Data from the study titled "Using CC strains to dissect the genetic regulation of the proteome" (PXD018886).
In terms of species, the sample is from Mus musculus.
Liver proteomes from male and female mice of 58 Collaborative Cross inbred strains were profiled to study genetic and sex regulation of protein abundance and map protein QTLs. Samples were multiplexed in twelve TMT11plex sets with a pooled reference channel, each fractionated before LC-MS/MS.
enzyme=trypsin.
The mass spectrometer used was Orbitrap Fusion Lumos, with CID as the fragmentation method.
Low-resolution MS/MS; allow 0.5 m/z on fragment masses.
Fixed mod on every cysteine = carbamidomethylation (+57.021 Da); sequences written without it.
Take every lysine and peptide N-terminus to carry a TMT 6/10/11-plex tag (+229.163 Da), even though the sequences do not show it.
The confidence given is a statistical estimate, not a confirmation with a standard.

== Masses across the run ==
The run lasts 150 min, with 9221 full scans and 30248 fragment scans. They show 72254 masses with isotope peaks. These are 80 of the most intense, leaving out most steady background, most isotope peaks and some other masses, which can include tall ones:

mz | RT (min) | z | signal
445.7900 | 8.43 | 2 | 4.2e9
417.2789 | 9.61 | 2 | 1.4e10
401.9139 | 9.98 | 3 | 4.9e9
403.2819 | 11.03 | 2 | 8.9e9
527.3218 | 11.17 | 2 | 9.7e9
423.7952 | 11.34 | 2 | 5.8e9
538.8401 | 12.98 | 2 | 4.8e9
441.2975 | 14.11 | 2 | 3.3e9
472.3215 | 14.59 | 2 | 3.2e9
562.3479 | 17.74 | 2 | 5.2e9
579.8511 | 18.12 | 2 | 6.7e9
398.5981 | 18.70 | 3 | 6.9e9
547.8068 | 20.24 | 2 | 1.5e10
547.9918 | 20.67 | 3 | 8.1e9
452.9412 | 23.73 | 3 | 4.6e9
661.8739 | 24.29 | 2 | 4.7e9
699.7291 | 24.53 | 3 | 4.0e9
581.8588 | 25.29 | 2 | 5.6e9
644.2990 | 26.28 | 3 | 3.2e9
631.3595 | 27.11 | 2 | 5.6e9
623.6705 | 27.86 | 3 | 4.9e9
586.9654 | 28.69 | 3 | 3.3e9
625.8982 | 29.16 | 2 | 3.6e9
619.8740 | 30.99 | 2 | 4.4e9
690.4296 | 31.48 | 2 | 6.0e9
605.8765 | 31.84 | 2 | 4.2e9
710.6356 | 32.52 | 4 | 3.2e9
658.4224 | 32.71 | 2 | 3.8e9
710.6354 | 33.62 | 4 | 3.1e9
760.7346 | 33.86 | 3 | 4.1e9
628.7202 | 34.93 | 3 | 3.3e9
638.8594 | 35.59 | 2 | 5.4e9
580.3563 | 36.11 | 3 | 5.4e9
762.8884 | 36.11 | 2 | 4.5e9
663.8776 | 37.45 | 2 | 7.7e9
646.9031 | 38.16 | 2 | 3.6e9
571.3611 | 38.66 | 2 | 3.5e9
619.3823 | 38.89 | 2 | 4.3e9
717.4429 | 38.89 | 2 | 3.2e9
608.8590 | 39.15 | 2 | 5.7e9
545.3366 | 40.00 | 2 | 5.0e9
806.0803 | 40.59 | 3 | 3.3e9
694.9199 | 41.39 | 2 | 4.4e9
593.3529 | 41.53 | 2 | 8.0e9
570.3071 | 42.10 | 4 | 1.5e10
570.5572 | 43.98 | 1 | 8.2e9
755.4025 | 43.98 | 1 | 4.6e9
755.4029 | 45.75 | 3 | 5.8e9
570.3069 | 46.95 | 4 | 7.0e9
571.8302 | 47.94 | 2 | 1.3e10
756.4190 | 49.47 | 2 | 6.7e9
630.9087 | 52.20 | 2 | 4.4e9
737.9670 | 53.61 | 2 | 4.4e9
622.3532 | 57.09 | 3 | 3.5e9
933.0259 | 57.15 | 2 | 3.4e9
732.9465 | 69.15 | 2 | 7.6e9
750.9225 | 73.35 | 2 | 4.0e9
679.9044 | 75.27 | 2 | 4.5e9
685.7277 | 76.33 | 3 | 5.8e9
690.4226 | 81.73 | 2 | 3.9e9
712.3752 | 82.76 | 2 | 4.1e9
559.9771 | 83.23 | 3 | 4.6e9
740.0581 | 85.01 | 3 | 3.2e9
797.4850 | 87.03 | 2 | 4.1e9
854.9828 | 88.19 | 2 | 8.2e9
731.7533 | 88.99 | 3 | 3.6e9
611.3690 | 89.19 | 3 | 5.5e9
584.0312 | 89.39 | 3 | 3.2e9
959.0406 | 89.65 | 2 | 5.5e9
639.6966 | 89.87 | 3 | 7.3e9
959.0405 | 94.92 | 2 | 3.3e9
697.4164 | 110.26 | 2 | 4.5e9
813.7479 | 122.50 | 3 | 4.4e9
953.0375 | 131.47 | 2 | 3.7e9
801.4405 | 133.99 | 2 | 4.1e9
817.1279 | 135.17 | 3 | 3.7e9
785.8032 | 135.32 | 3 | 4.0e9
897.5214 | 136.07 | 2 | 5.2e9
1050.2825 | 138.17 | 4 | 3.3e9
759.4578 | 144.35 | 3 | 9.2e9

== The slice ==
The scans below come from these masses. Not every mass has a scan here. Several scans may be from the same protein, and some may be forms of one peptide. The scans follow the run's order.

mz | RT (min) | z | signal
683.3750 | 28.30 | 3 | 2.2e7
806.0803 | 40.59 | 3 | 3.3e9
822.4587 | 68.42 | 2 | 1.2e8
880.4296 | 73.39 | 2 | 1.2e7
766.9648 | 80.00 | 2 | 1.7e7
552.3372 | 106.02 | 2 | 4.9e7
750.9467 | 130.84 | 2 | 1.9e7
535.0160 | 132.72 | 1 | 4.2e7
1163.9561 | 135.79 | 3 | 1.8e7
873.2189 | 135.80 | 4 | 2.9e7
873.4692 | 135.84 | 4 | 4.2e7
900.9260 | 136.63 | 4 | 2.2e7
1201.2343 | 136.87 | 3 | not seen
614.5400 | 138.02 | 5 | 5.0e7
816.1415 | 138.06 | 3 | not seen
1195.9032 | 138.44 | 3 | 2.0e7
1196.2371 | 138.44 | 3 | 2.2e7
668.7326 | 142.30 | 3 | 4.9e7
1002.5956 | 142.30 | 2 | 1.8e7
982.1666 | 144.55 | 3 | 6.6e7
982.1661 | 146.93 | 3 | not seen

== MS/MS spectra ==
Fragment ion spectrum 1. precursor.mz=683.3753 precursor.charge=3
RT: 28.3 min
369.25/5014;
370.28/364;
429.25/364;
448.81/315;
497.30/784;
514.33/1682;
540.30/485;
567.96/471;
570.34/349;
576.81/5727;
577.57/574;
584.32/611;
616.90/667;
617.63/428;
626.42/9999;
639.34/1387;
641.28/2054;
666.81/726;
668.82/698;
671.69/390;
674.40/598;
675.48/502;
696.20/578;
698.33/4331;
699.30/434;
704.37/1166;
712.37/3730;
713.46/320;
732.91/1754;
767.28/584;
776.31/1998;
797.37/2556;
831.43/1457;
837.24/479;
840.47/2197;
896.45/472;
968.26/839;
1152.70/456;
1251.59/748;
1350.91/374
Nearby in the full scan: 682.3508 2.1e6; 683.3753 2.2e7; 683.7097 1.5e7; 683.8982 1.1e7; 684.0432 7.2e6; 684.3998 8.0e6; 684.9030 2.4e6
Possible peptides:
* GNLPTPGSQAVVGGSQPPR: near certain
Peak labels:
369.25/5014 y3+;
370.28/364 y3+ isotope;
429.25/364 ?;
448.81/315 y9++;
497.30/784 ?;
514.33/1682 b3+;
540.30/485 ?;
567.96/471 b10-H2O++;
570.34/349 ?;
576.81/5727 b10++;
577.57/574 ?;
584.32/611 y5+;
616.90/667 ?;
617.63/428 ?;
626.42/9999 b11++;
639.34/1387 ?;
641.28/2054 y6+;
666.81/726 b12-H2O++;
668.82/698 y14++;
671.69/390 ?;
674.40/598 ?;
675.48/502 ?;
696.20/578 ?;
698.33/4331 y7+;
699.30/434 y7+ isotope;
704.37/1166 b13++;
712.37/3730 b5+;
713.46/320 b5+ isotope;
732.91/1754 b14++;
767.28/584 ?;
776.31/1998 b15++;
797.37/2556 y8+;
831.43/1457 b16-H2O++;
837.24/479 ?;
840.47/2197 b16++;
896.45/472 y9+;
968.26/839 ?;
1152.70/456 b10+;
1251.59/748 b11+;
1350.91/374 ?

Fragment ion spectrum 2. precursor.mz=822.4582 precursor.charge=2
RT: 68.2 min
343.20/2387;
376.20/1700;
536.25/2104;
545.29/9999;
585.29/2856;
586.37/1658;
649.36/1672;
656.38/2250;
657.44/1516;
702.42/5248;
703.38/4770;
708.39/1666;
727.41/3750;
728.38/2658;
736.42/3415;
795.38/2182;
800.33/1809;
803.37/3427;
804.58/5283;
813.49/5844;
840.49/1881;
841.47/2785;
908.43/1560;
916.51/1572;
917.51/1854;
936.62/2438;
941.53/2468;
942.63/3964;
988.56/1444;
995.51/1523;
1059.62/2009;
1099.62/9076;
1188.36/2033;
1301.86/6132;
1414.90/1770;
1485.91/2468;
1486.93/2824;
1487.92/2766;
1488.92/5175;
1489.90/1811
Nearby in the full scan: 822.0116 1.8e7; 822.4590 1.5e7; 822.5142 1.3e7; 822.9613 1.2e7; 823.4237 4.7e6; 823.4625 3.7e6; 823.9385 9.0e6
Possible peptides:
* LSDYSLSLCK: near certain
Peak labels:
343.20/2387 b1+;
376.20/1700 y1+;
536.25/2104 y2+;
545.29/9999 b3+;
585.29/2856 ?;
586.37/1658 ?;
649.36/1672 y3+;
656.38/2250 ?;
657.44/1516 ?;
702.42/5248 ?;
703.38/4770 ?;
708.39/1666 b4+;
727.41/3750 ?;
728.38/2658 ?;
736.42/3415 y4+;
795.38/2182 b5+;
800.33/1809 ?;
803.37/3427 ?;
804.58/5283 ?;
813.49/5844 p-H2O++;
840.49/1881 ?;
841.47/2785 ?;
908.43/1560 b6+;
916.51/1572 ?;
917.51/1854 ?;
936.62/2438 y6+;
941.53/2468 ?;
942.63/3964 ?;
988.56/1444 ?;
995.51/1523 b7+;
1059.62/2009 ?;
1099.62/9076 y7+;
1188.36/2033 ?;
1301.86/6132 y9+;
1414.90/1770 ?;
1485.91/2468 ?;
1486.93/2824 ?;
1487.92/2766 ?;
1488.92/5175 ?;
1489.90/1811 ?

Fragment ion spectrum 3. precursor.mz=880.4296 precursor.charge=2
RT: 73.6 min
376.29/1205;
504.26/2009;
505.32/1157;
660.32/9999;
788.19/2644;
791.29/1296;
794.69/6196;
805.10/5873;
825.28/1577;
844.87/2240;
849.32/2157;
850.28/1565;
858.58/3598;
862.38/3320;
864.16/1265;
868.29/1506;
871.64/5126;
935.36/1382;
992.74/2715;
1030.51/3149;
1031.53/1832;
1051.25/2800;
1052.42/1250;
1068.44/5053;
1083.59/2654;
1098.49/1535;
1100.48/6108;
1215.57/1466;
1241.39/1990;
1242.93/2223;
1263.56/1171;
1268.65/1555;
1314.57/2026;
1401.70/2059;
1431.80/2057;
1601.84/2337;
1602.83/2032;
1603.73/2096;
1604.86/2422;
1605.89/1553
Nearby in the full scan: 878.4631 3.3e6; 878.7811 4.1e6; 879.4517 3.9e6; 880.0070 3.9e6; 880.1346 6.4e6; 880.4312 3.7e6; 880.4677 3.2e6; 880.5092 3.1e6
Possible peptides:
* EWDQFYSETLGR: near certain
Peak labels:
376.29/1205 ?;
504.26/2009 ?;
505.32/1157 ?;
660.32/9999 b3+;
788.19/2644 ?;
791.29/1296 ?;
794.69/6196 ?;
805.10/5873 ?;
825.28/1577 y7+;
844.87/2240 ?;
849.32/2157 ?;
850.28/1565 ?;
858.58/3598 ?;
862.38/3320 ?;
864.16/1265 ?;
868.29/1506 ?;
871.64/5126 p-H2O++;
935.36/1382 b5+;
992.74/2715 ?;
1030.51/3149 ?;
1031.53/1832 ?;
1051.25/2800 ?;
1052.42/1250 ?;
1068.44/5053 ?;
1083.59/2654 y9-NH3+;
1098.49/1535 b6+;
1100.48/6108 y9+;
1215.57/1466 y10+;
1241.39/1990 ?;
1242.93/2223 ?;
1263.56/1171 ?;
1268.65/1555 ?;
1314.57/2026 b8+;
1401.70/2059 y11+;
1431.80/2057 ?;
1601.84/2337 ?;
1602.83/2032 ?;
1603.73/2096 ?;
1604.86/2422 ?;
1605.89/1553 ?

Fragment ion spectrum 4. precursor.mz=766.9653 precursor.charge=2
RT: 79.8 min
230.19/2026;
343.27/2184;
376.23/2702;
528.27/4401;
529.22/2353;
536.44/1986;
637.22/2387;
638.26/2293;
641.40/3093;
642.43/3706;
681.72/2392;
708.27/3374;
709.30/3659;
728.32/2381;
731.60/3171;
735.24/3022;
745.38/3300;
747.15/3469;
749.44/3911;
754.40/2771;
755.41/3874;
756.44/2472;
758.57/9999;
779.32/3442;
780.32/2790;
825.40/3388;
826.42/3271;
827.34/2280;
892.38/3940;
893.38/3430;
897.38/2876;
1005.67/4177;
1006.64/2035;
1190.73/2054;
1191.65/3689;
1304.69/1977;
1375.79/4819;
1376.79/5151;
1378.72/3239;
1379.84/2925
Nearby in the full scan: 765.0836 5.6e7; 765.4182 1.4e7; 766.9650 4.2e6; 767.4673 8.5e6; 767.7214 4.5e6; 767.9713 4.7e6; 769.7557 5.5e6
Possible peptides:
* LGQLLAATCK: near certain
Peak labels:
230.19/2026 ?;
343.27/2184 b1+;
376.23/2702 y1+;
528.27/4401 b3+;
529.22/2353 ?;
536.44/1986 ?;
637.22/2387 y3+;
638.26/2293 ?;
641.40/3093 b4+;
642.43/3706 ?;
681.72/2392 ?;
708.27/3374 y4+;
709.30/3659 ?;
728.32/2381 ?;
731.60/3171 ?;
735.24/3022 ?;
745.38/3300 ?;
747.15/3469 ?;
749.44/3911 ?;
754.40/2771 b5+;
755.41/3874 ?;
756.44/2472 ?;
758.57/9999 ?;
779.32/3442 y5+;
780.32/2790 ?;
825.40/3388 b6+;
826.42/3271 ?;
827.34/2280 ?;
892.38/3940 y6+;
893.38/3430 ?;
897.38/2876 ?;
1005.67/4177 y7+;
1006.64/2035 y7+ isotope;
1190.73/2054 y9+;
1191.65/3689 ?;
1304.69/1977 ?;
1375.79/4819 ?;
1376.79/5151 ?;
1378.72/3239 ?;
1379.84/2925 ?

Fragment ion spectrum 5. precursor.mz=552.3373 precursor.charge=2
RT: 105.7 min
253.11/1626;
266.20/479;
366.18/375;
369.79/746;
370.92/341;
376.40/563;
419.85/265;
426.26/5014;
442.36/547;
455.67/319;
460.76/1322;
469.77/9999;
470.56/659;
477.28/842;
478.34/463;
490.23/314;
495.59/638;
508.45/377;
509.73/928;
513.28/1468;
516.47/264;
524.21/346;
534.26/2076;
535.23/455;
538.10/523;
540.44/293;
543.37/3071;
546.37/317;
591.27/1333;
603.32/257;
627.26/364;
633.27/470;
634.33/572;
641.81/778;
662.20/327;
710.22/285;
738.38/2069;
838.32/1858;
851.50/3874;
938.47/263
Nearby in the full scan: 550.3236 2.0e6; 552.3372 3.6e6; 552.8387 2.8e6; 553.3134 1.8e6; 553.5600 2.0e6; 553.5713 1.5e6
Possible peptides:
* VLAPQISF: near certain
Peak labels:
253.11/1626 y2+;
266.20/479 ?;
366.18/375 y3+;
369.79/746 ?;
370.92/341 ?;
376.40/563 ?;
419.85/265 ?;
426.26/5014 ?;
442.36/547 b2+;
455.67/319 ?;
460.76/1322 ?;
469.77/9999 ?;
470.56/659 ?;
477.28/842 y4-NH3+;
478.34/463 ?;
490.23/314 ?;
495.59/638 ?;
508.45/377 ?;
509.73/928 ?;
513.28/1468 b3+;
516.47/264 ?;
524.21/346 ?;
534.26/2076 ?;
535.23/455 ?;
538.10/523 ?;
540.44/293 ?;
543.37/3071 p-H2O++;
546.37/317 ?;
591.27/1333 y5+;
603.32/257 ?;
627.26/364 ?;
633.27/470 ?;
634.33/572 ?;
641.81/778 ?;
662.20/327 ?;
710.22/285 ?;
738.38/2069 b5+;
838.32/1858 ?;
851.50/3874 b6+;
938.47/263 b7+

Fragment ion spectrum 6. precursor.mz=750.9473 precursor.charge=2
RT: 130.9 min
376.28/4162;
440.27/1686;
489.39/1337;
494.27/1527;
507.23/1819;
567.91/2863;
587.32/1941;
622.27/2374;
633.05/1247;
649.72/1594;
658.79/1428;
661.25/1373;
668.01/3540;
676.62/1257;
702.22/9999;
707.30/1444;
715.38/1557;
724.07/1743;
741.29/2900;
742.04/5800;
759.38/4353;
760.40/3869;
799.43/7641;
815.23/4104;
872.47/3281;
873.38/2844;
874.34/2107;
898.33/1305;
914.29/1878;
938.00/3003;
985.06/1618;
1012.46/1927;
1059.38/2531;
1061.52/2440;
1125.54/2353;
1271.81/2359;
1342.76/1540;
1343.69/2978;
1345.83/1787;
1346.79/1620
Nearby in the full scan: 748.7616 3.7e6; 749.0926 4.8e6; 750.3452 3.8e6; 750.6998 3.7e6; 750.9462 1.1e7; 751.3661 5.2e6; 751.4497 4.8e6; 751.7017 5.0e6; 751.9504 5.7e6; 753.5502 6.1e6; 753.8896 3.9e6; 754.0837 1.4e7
Possible peptides:
* PLFDYFIK: near certain
Peak labels:
376.28/4162 y1+;
440.27/1686 b2+;
489.39/1337 y2+;
494.27/1527 ?;
507.23/1819 ?;
567.91/2863 ?;
587.32/1941 b3+;
622.27/2374 ?;
633.05/1247 ?;
649.72/1594 ?;
658.79/1428 ?;
661.25/1373 ?;
668.01/3540 ?;
676.62/1257 ?;
702.22/9999 b4+;
707.30/1444 ?;
715.38/1557 ?;
724.07/1743 ?;
741.29/2900 ?;
742.04/5800 p-H2O++;
759.38/4353 ?;
760.40/3869 ?;
799.43/7641 y4+;
815.23/4104 ?;
872.47/3281 ?;
873.38/2844 ?;
874.34/2107 ?;
898.33/1305 ?;
914.29/1878 ?;
938.00/3003 ?;
985.06/1618 ?;
1012.46/1927 b6+;
1059.38/2531 ?;
1061.52/2440 y6+;
1125.54/2353 b7+;
1271.81/2359 ?;
1342.76/1540 ?;
1343.69/2978 ?;
1345.83/1787 ?;
1346.79/1620 ?

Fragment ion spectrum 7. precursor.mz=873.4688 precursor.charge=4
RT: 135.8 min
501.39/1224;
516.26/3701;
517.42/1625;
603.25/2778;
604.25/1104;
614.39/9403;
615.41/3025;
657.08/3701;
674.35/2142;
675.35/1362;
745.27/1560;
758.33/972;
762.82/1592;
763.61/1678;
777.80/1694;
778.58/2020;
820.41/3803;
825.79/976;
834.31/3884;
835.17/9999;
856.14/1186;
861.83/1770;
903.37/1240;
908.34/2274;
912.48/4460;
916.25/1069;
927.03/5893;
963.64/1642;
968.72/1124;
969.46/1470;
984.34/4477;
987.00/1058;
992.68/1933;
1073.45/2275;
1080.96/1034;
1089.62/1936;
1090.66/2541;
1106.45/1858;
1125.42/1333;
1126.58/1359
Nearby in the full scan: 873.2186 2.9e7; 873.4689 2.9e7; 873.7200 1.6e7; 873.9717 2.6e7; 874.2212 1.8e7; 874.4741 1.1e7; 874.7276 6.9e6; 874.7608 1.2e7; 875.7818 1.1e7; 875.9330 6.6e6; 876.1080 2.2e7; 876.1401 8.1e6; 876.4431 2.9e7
Possible peptides:
* TVAIPSGESQINQIALNPTGTFLYAASGNAVR via the M+1 peak: toss-up
* TVAIPSGESQINQIALN[+0.9840]PTGTFLYAASGNAVR: long shot
* TVAIPSGESQIN[+0.9840]QIALNPTGTFLYAASGNAVR: long shot
Peak labels (top candidate):
501.39/1224 b3+;
516.26/3701 y5+;
517.42/1625 y5+ isotope;
603.25/2778 y6+;
604.25/1104 y6+ isotope;
614.39/9403 b4+;
615.41/3025 b4+ isotope;
657.08/3701 ?;
674.35/2142 y7+;
675.35/1362 ?;
745.27/1560 y8+;
758.33/972 ?;
762.82/1592 y15++;
763.61/1678 ?;
777.80/1694 ?;
778.58/2020 ?;
820.41/3803 y16++;
825.79/976 ?;
834.31/3884 ?;
835.17/9999 ?;
856.14/1186 ?;
861.83/1770 ?;
903.37/1240 ?;
908.34/2274 y9+;
912.48/4460 ?;
916.25/1069 ?;
927.03/5893 ?;
963.64/1642 ?;
968.72/1124 y19++;
969.46/1470 ?;
984.34/4477 ?;
987.00/1058 ?;
992.68/1933 ?;
1073.45/2275 ?;
1080.96/1034 ?;
1089.62/1936 y21++;
1090.66/2541 ?;
1106.45/1858 ?;
1125.42/1333 ?;
1126.58/1359 ?

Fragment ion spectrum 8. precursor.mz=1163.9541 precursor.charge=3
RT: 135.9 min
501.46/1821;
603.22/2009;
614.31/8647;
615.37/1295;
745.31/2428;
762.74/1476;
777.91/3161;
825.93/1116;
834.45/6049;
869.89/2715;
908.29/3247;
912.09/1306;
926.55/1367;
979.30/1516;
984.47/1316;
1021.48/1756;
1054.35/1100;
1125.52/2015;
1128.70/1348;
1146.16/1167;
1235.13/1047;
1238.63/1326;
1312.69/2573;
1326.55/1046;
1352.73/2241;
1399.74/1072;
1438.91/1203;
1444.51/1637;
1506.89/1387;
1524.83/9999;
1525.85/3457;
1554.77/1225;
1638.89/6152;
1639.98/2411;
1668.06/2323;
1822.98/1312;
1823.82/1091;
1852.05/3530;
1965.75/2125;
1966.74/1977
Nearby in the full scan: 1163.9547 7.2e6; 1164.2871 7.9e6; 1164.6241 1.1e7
Possible peptides:
* TVAIPSGESQINQIALNPTGTFLYAASGNAVR: very likely
Peak labels:
501.46/1821 b3+;
603.22/2009 y6+;
614.31/8647 b4+;
615.37/1295 b4+ isotope;
745.31/2428 y8+;
762.74/1476 y15++;
777.91/3161 b13++;
825.93/1116 ?;
834.45/6049 b14++;
869.89/2715 b15++;
908.29/3247 y9+;
912.09/1306 y18++;
926.55/1367 b16++;
979.30/1516 ?;
984.47/1316 b8+;
1021.48/1756 y10+;
1054.35/1100 ?;
1125.52/2015 ?;
1128.70/1348 ?;
1146.16/1167 y22++;
1235.13/1047 b22++;
1238.63/1326 ?;
1312.69/2573 b11+;
1326.55/1046 y13+;
1352.73/2241 ?;
1399.74/1072 b25-H2O++;
1438.91/1203 y28++;
1444.51/1637 b26++;
1506.89/1387 ?;
1524.83/9999 y15+;
1525.85/3457 y15+ isotope;
1554.77/1225 b13+;
1638.89/6152 y16+;
1639.98/2411 y16+ isotope;
1668.06/2323 b14+;
1822.98/1312 y18+;
1823.82/1091 y18+ isotope;
1852.05/3530 b16+;
1965.75/2125 ?;
1966.74/1977 ?

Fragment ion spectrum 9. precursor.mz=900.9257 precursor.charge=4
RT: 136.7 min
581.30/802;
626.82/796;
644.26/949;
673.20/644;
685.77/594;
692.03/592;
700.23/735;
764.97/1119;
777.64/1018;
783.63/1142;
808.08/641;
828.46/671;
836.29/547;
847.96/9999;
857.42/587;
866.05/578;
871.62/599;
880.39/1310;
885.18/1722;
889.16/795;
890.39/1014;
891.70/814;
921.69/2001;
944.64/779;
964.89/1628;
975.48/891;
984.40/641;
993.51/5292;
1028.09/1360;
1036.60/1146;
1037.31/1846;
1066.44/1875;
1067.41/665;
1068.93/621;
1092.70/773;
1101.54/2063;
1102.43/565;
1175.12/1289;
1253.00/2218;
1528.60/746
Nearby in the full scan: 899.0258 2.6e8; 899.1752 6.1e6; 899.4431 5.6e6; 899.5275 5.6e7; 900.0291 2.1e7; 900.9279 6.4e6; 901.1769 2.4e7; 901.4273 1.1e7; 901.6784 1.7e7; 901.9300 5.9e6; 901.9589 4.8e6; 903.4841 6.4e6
Possible peptides:
* VSEVFDCWFESGSM[+15.9949]PYAQVHYPFESK: very likely
Peak labels:
581.30/802 ?;
626.82/796 ?;
644.26/949 b4+;
673.20/644 ?;
685.77/594 ?;
692.03/592 ?;
700.23/735 ?;
764.97/1119 b10++;
777.64/1018 ?;
783.63/1142 ?;
808.08/641 ?;
828.46/671 ?;
836.29/547 y5+;
847.96/9999 y12++;
857.42/587 ?;
866.05/578 ?;
871.62/599 b13-H2O++;
880.39/1310 b13++;
885.18/1722 ?;
889.16/795 ?;
890.39/1014 ?;
891.70/814 ?;
921.69/2001 y13++;
944.64/779 ?;
964.89/1628 y14++;
975.48/891 ?;
984.40/641 y15-H2O++;
993.51/5292 y15++;
1028.09/1360 y16-H2O++;
1036.60/1146 ?;
1037.31/1846 y16++;
1066.44/1875 b7+;
1067.41/665 b7+ isotope;
1068.93/621 ?;
1092.70/773 y17-H2O++;
1101.54/2063 y17++;
1102.43/565 ?;
1175.12/1289 y18++;
1253.00/2218 ?;
1528.60/746 ?

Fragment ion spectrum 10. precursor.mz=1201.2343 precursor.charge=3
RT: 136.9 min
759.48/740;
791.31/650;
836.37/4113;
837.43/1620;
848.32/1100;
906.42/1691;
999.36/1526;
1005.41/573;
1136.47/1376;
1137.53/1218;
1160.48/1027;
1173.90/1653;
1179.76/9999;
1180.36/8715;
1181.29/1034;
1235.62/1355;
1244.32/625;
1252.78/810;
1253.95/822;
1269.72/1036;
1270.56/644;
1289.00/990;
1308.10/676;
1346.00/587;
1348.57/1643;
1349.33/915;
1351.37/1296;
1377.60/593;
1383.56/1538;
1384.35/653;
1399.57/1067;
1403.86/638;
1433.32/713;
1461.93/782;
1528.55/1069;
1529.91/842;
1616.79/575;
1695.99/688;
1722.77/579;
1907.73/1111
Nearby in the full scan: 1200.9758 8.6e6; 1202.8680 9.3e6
Possible peptides:
* VSEVFDCWFESGSM[+15.9949]PYAQVHYPFESK via the M+1 peak: likely
* VSEVFDCWFESGSM[+15.9949]PYAQ[+0.9840]VHYPFESK: long shot
Peak labels (top candidate):
759.48/740 ?;
791.31/650 b5+;
836.37/4113 y5+;
837.43/1620 y5+ isotope;
848.32/1100 y12++;
906.42/1691 b6+;
999.36/1526 y6+;
1005.41/573 ?;
1136.47/1376 y7+;
1137.53/1218 y7+ isotope;
1160.48/1027 ?;
1173.90/1653 ?;
1179.76/9999 ?;
1180.36/8715 ?;
1181.29/1034 ?;
1235.62/1355 y8+;
1244.32/625 ?;
1252.78/810 ?;
1253.95/822 ?;
1269.72/1036 ?;
1270.56/644 ?;
1289.00/990 ?;
1308.10/676 ?;
1346.00/587 ?;
1348.57/1643 y20++;
1349.33/915 ?;
1351.37/1296 ?;
1377.60/593 ?;
1383.56/1538 b21++;
1384.35/653 ?;
1399.57/1067 b9+;
1403.86/638 ?;
1433.32/713 ?;
1461.93/782 ?;
1528.55/1069 b10+ or y23++;
1529.91/842 ?;
1616.79/575 ?;
1695.99/688 ?;
1722.77/579 ?;
1907.73/1111 ?

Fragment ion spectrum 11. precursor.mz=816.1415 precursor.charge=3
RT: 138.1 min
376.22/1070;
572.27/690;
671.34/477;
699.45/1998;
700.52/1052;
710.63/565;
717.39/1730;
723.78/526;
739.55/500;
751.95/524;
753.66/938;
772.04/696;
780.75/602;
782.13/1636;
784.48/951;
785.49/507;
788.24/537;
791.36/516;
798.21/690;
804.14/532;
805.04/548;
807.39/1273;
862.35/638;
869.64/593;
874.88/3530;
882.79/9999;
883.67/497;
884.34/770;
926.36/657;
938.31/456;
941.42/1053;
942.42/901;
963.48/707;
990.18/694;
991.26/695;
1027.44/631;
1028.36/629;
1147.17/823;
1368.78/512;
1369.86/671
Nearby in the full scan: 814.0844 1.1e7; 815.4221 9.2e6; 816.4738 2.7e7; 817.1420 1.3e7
Possible peptides:
* NLDVIQDLVEHGANPLLK: near certain
Peak labels:
376.22/1070 y1+;
572.27/690 b3+;
671.34/477 b4+;
699.45/1998 y4+;
700.52/1052 y4+ isotope;
710.63/565 y11++;
717.39/1730 ?;
723.78/526 ?;
739.55/500 ?;
751.95/524 ?;
753.66/938 b11++;
772.04/696 ?;
780.75/602 ?;
782.13/1636 b12++;
784.48/951 b5+;
785.49/507 b5+ isotope;
788.24/537 ?;
791.36/516 ?;
798.21/690 ?;
804.14/532 ?;
805.04/548 ?;
807.39/1273 ?;
862.35/638 ?;
869.64/593 ?;
874.88/3530 b14++;
882.79/9999 ?;
883.67/497 ?;
884.34/770 ?;
926.36/657 ?;
938.31/456 y15++;
941.42/1053 y7+;
942.42/901 ?;
963.48/707 ?;
990.18/694 ?;
991.26/695 ?;
1027.44/631 b7+;
1028.36/629 ?;
1147.17/823 ?;
1368.78/512 b10+;
1369.86/671 ?

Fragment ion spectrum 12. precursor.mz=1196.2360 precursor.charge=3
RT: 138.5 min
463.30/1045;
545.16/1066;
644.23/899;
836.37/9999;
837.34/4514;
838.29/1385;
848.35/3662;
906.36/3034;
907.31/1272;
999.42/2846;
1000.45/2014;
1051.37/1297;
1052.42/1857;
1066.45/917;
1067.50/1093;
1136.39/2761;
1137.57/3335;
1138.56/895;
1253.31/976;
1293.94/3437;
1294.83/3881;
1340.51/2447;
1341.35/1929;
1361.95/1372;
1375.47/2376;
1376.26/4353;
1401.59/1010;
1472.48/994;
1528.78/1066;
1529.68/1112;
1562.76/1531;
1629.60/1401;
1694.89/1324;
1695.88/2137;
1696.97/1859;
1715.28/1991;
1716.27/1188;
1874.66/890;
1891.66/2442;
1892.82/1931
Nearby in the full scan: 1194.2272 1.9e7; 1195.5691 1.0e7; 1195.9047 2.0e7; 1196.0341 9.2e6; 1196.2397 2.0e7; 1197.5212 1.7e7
Possible peptides:
* VSEVFDCWFESGSMPYAQVHYPFESK via the M+2 peak: toss-up
* VSEVFDCWFESGSMPYAQ[+0.9840]VHYPFESK via the M+1 peak: long shot
Peak labels (top candidate):
463.30/1045 y2+;
545.16/1066 b3+;
644.23/899 b4+;
836.37/9999 y5+;
837.34/4514 y5+ isotope;
838.29/1385 ?;
848.35/3662 y12++;
906.36/3034 b6+;
907.31/1272 b6+ isotope;
999.42/2846 y6+;
1000.45/2014 y6+ isotope;
1051.37/1297 ?;
1052.42/1857 ?;
1066.45/917 b7+;
1067.50/1093 ?;
1136.39/2761 y7+;
1137.57/3335 ?;
1138.56/895 ?;
1253.31/976 ?;
1293.94/3437 b20++;
1294.83/3881 ?;
1340.51/2447 y20++;
1341.35/1929 ?;
1361.95/1372 ?;
1375.47/2376 b21++;
1376.26/4353 ?;
1401.59/1010 ?;
1472.48/994 ?;
1528.78/1066 ?;
1529.68/1112 ?;
1562.76/1531 ?;
1629.60/1401 ?;
1694.89/1324 y12+;
1695.88/2137 ?;
1696.97/1859 ?;
1715.28/1991 ?;
1716.27/1188 ?;
1874.66/890 ?;
1891.66/2442 ?;
1892.82/1931 ?

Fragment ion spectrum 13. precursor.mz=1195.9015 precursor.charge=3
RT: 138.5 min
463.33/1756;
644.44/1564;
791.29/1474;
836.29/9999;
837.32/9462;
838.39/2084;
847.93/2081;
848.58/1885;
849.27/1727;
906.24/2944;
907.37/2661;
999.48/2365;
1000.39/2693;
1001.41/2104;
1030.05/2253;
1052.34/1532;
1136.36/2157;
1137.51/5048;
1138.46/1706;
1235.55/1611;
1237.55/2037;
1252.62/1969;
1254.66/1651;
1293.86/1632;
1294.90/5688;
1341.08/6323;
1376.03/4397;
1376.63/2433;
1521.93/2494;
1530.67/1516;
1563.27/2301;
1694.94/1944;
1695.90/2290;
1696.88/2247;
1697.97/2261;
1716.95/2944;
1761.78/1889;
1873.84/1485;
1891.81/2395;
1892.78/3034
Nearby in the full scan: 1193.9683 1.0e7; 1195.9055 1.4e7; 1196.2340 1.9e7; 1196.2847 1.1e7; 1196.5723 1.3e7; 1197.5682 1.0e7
Possible peptides:
* VSEVFDCWFESGSMPYAQVHYPFESK via the M+1 peak: likely
* VSEVFDCWFESGSMPYAQ[+0.9840]VHYPFESK: long shot
Peak labels (top candidate):
463.33/1756 y2+;
644.44/1564 b4+;
791.29/1474 b5+;
836.29/9999 y5+;
837.32/9462 ?;
838.39/2084 ?;
847.93/2081 y12++;
848.58/1885 ?;
849.27/1727 ?;
906.24/2944 b6+;
907.37/2661 ?;
999.48/2365 y6+;
1000.39/2693 ?;
1001.41/2104 ?;
1030.05/2253 ?;
1052.34/1532 ?;
1136.36/2157 y7+;
1137.51/5048 ?;
1138.46/1706 ?;
1235.55/1611 y8+;
1237.55/2037 ?;
1252.62/1969 b8+;
1254.66/1651 ?;
1293.86/1632 b20++;
1294.90/5688 ?;
1341.08/6323 ?;
1376.03/4397 ?;
1376.63/2433 ?;
1521.93/2494 ?;
1530.67/1516 ?;
1563.27/2301 ?;
1694.94/1944 y12+;
1695.90/2290 y12+ isotope;
1696.88/2247 ?;
1697.97/2261 ?;
1716.95/2944 ?;
1761.78/1889 ?;
1873.84/1485 ?;
1891.81/2395 ?;
1892.78/3034 ?

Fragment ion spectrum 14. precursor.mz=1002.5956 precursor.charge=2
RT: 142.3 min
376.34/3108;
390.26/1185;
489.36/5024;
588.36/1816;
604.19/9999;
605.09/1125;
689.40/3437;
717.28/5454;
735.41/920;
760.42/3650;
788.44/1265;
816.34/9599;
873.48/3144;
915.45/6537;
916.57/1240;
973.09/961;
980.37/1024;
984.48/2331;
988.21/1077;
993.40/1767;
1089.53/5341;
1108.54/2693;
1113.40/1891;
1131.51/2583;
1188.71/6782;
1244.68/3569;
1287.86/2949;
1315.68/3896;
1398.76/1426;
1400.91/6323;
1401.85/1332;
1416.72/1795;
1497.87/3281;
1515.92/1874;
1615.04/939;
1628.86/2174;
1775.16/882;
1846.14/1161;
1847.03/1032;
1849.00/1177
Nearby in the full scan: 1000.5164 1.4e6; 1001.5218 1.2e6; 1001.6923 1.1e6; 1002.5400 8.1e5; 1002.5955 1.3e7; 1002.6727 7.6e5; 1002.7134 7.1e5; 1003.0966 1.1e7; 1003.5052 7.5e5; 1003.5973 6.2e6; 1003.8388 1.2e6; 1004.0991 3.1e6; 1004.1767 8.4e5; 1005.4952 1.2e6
Possible peptides:
* CVDLVVSELATVIK: near certain
Peak labels:
376.34/3108 y1+;
390.26/1185 b1+;
489.36/5024 y2+;
588.36/1816 y3+;
604.19/9999 b3+;
605.09/1125 b3+ isotope;
689.40/3437 y4+;
717.28/5454 b4+;
735.41/920 ?;
760.42/3650 y5+;
788.44/1265 a5+;
816.34/9599 b5+;
873.48/3144 y6+;
915.45/6537 b6+;
916.57/1240 b6+ isotope;
973.09/961 ?;
980.37/1024 ?;
984.48/2331 b7-H2O+;
988.21/1077 ?;
993.40/1767 p-H2O++;
1089.53/5341 y8+;
1108.54/2693 ?;
1113.40/1891 b8-H2O+;
1131.51/2583 b8+;
1188.71/6782 y9+;
1244.68/3569 b9+;
1287.86/2949 y10+;
1315.68/3896 b10+;
1398.76/1426 b11-H2O+;
1400.91/6323 y11+;
1401.85/1332 y11+ isotope;
1416.72/1795 b11+;
1497.87/3281 b12-H2O+ or y12-H2O+;
1515.92/1874 y12+;
1615.04/939 y13+;
1628.86/2174 b13+;
1775.16/882 ?;
1846.14/1161 ?;
1847.03/1032 ?;
1849.00/1177 ?

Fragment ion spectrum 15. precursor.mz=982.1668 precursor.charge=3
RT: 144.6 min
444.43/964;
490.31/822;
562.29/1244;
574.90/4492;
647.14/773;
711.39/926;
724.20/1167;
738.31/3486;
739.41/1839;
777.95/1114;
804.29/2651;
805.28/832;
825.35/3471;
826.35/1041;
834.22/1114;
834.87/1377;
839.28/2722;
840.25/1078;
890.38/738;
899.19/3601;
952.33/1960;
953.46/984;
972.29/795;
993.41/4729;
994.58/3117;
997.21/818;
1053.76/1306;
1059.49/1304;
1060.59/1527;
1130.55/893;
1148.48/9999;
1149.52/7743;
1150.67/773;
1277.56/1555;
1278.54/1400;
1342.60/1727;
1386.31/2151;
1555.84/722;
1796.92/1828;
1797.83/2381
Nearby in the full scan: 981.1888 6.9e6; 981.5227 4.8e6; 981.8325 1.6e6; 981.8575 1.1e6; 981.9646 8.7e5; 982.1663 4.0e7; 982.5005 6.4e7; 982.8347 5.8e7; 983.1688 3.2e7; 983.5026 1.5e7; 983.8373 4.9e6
Possible peptides:
* TLFFSPAPDSFDLEPVLDSFDLSR: very likely
Peak labels:
444.43/964 ?;
490.31/822 y4+;
562.29/1244 ?;
574.90/4492 y10++;
647.14/773 b10++;
711.39/926 ?;
724.20/1167 y6+;
738.31/3486 b4+;
739.41/1839 b4+ isotope;
777.95/1114 b12++;
804.29/2651 ?;
805.28/832 ?;
825.35/3471 b5+;
826.35/1041 b5+ isotope;
834.22/1114 ?;
834.87/1377 b13++;
839.28/2722 y7+;
840.25/1078 y7+ isotope;
890.38/738 ?;
899.19/3601 b14++;
952.33/1960 y8+;
953.46/984 y8+ isotope;
972.29/795 ?;
993.41/4729 b7+;
994.58/3117 b7+ isotope;
997.21/818 b16++;
1053.76/1306 b17++;
1059.49/1304 ?;
1060.59/1527 y19++;
1130.55/893 y10-H2O+;
1148.48/9999 y10+;
1149.52/7743 y10+ isotope;
1150.67/773 ?;
1277.56/1555 y11+;
1278.54/1400 y11+ isotope;
1342.60/1727 b22++;
1386.31/2151 ?;
1555.84/722 ?;
1796.92/1828 b14+;
1797.83/2381 b14+ isotope

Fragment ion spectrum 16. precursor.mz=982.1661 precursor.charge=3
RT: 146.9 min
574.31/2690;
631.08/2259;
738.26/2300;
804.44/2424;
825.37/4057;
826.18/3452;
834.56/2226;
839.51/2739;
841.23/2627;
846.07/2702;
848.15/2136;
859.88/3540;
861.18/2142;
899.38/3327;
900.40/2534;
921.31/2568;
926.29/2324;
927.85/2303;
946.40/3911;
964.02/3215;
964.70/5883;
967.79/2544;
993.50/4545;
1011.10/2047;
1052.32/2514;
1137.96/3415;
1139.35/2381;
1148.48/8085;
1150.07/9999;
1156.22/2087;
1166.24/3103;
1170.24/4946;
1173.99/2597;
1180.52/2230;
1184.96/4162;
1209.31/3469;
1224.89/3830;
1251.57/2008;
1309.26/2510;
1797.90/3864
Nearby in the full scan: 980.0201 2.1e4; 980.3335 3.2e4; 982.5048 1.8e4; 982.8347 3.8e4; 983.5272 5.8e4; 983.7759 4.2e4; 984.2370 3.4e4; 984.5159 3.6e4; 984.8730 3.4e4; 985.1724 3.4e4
The same precursor as scan 15, but 2 min later. Shared peaks include scan 15's b4+, b5+, b7+, b13++, b14++, y7+ and y10+.
Possible peptides:
* TLFFSPAPDSFDLEPVLDSFDLSR: very likely
Peak labels:
574.31/2690 ?;
631.08/2259 ?;
738.26/2300 b4+;
804.44/2424 ?;
825.37/4057 b5+;
826.18/3452 ?;
834.56/2226 b13++;
839.51/2739 y7+;
841.23/2627 ?;
846.07/2702 ?;
848.15/2136 ?;
859.88/3540 ?;
861.18/2142 ?;
899.38/3327 b14++;
900.40/2534 ?;
921.31/2568 ?;
926.29/2324 ?;
927.85/2303 y16++;
946.40/3911 ?;
964.02/3215 ?;
964.70/5883 ?;
967.79/2544 y17-H2O++ or y17-NH3++;
993.50/4545 b7+;
1011.10/2047 ?;
1052.32/2514 ?;
1137.96/3415 ?;
1139.35/2381 ?;
1148.48/8085 y10+;
1150.07/9999 ?;
1156.22/2087 ?;
1166.24/3103 ?;
1170.24/4946 ?;
1173.99/2597 ?;
1180.52/2230 ?;
1184.96/4162 ?;
1209.31/3469 ?;
1224.89/3830 ?;
1251.57/2008 y22++;
1309.26/2510 ?;
1797.90/3864 ?

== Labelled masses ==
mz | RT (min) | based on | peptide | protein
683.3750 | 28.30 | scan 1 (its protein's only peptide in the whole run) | GNLPTPGSQAVVGGSQPPR | Znf598 (rests on one peptide)
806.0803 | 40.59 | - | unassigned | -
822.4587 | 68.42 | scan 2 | LSDYSLSLCK | Ugt2b35
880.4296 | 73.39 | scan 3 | EWDQFYSETLGR | Ugt2b35
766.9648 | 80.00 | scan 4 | LGQLLAATCK | Ints8
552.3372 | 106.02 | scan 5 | VLAPQISF | Nqo2
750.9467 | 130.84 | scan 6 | PLFDYFIK | Iars1
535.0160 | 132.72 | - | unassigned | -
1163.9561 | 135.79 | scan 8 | TVAIPSGESQINQIALNPTGTFLYAASGNAVR | Kif21a
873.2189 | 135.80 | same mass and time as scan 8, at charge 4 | TVAIPSGESQINQIALNPTGTFLYAASGNAVR | Kif21a
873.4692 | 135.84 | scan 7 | TVAIPSGESQINQIALNPTGTFLYAASGNAVR via the M+1 peak (uncertain) | Kif21a, if the peptide is right
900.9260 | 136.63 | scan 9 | VSEVFDCWFESGSM[+15.9949]PYAQVHYPFESK | Iars1
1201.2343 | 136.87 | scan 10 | VSEVFDCWFESGSM[+15.9949]PYAQVHYPFESK via the M+1 peak (uncertain) | Iars1
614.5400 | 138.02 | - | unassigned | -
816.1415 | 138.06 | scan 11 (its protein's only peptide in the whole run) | NLDVIQDLVEHGANPLLK | Ankrd16 (rests on one peptide)
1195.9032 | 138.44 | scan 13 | VSEVFDCWFESGSMPYAQVHYPFESK via the M+1 peak (uncertain) | Iars1
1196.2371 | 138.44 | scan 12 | VSEVFDCWFESGSMPYAQVHYPFESK via the M+2 peak (uncertain) | Iars1
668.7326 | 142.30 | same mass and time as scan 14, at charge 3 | CVDLVVSELATVIK | Dnm2
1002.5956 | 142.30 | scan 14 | CVDLVVSELATVIK | Dnm2
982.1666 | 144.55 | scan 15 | TLFFSPAPDSFDLEPVLDSFDLSR | Eefsec
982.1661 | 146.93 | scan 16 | TLFFSPAPDSFDLEPVLDSFDLSR | Eefsec

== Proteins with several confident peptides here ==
- Scans 2 and 3: 2 peptides of UDP-glucuronosyltransferase (Ugt2b35, Q8BJL9). These scans cover residues 119-128 and 231-242 of its 529 residues.
- Scans 6, 9, 10, 12 and 13: 2 peptides of Isoleucine--tRNA ligase, cytoplasmic (Iars1, Q8BU30). These scans cover residues 291-298 and 520-545 of its 1262 residues.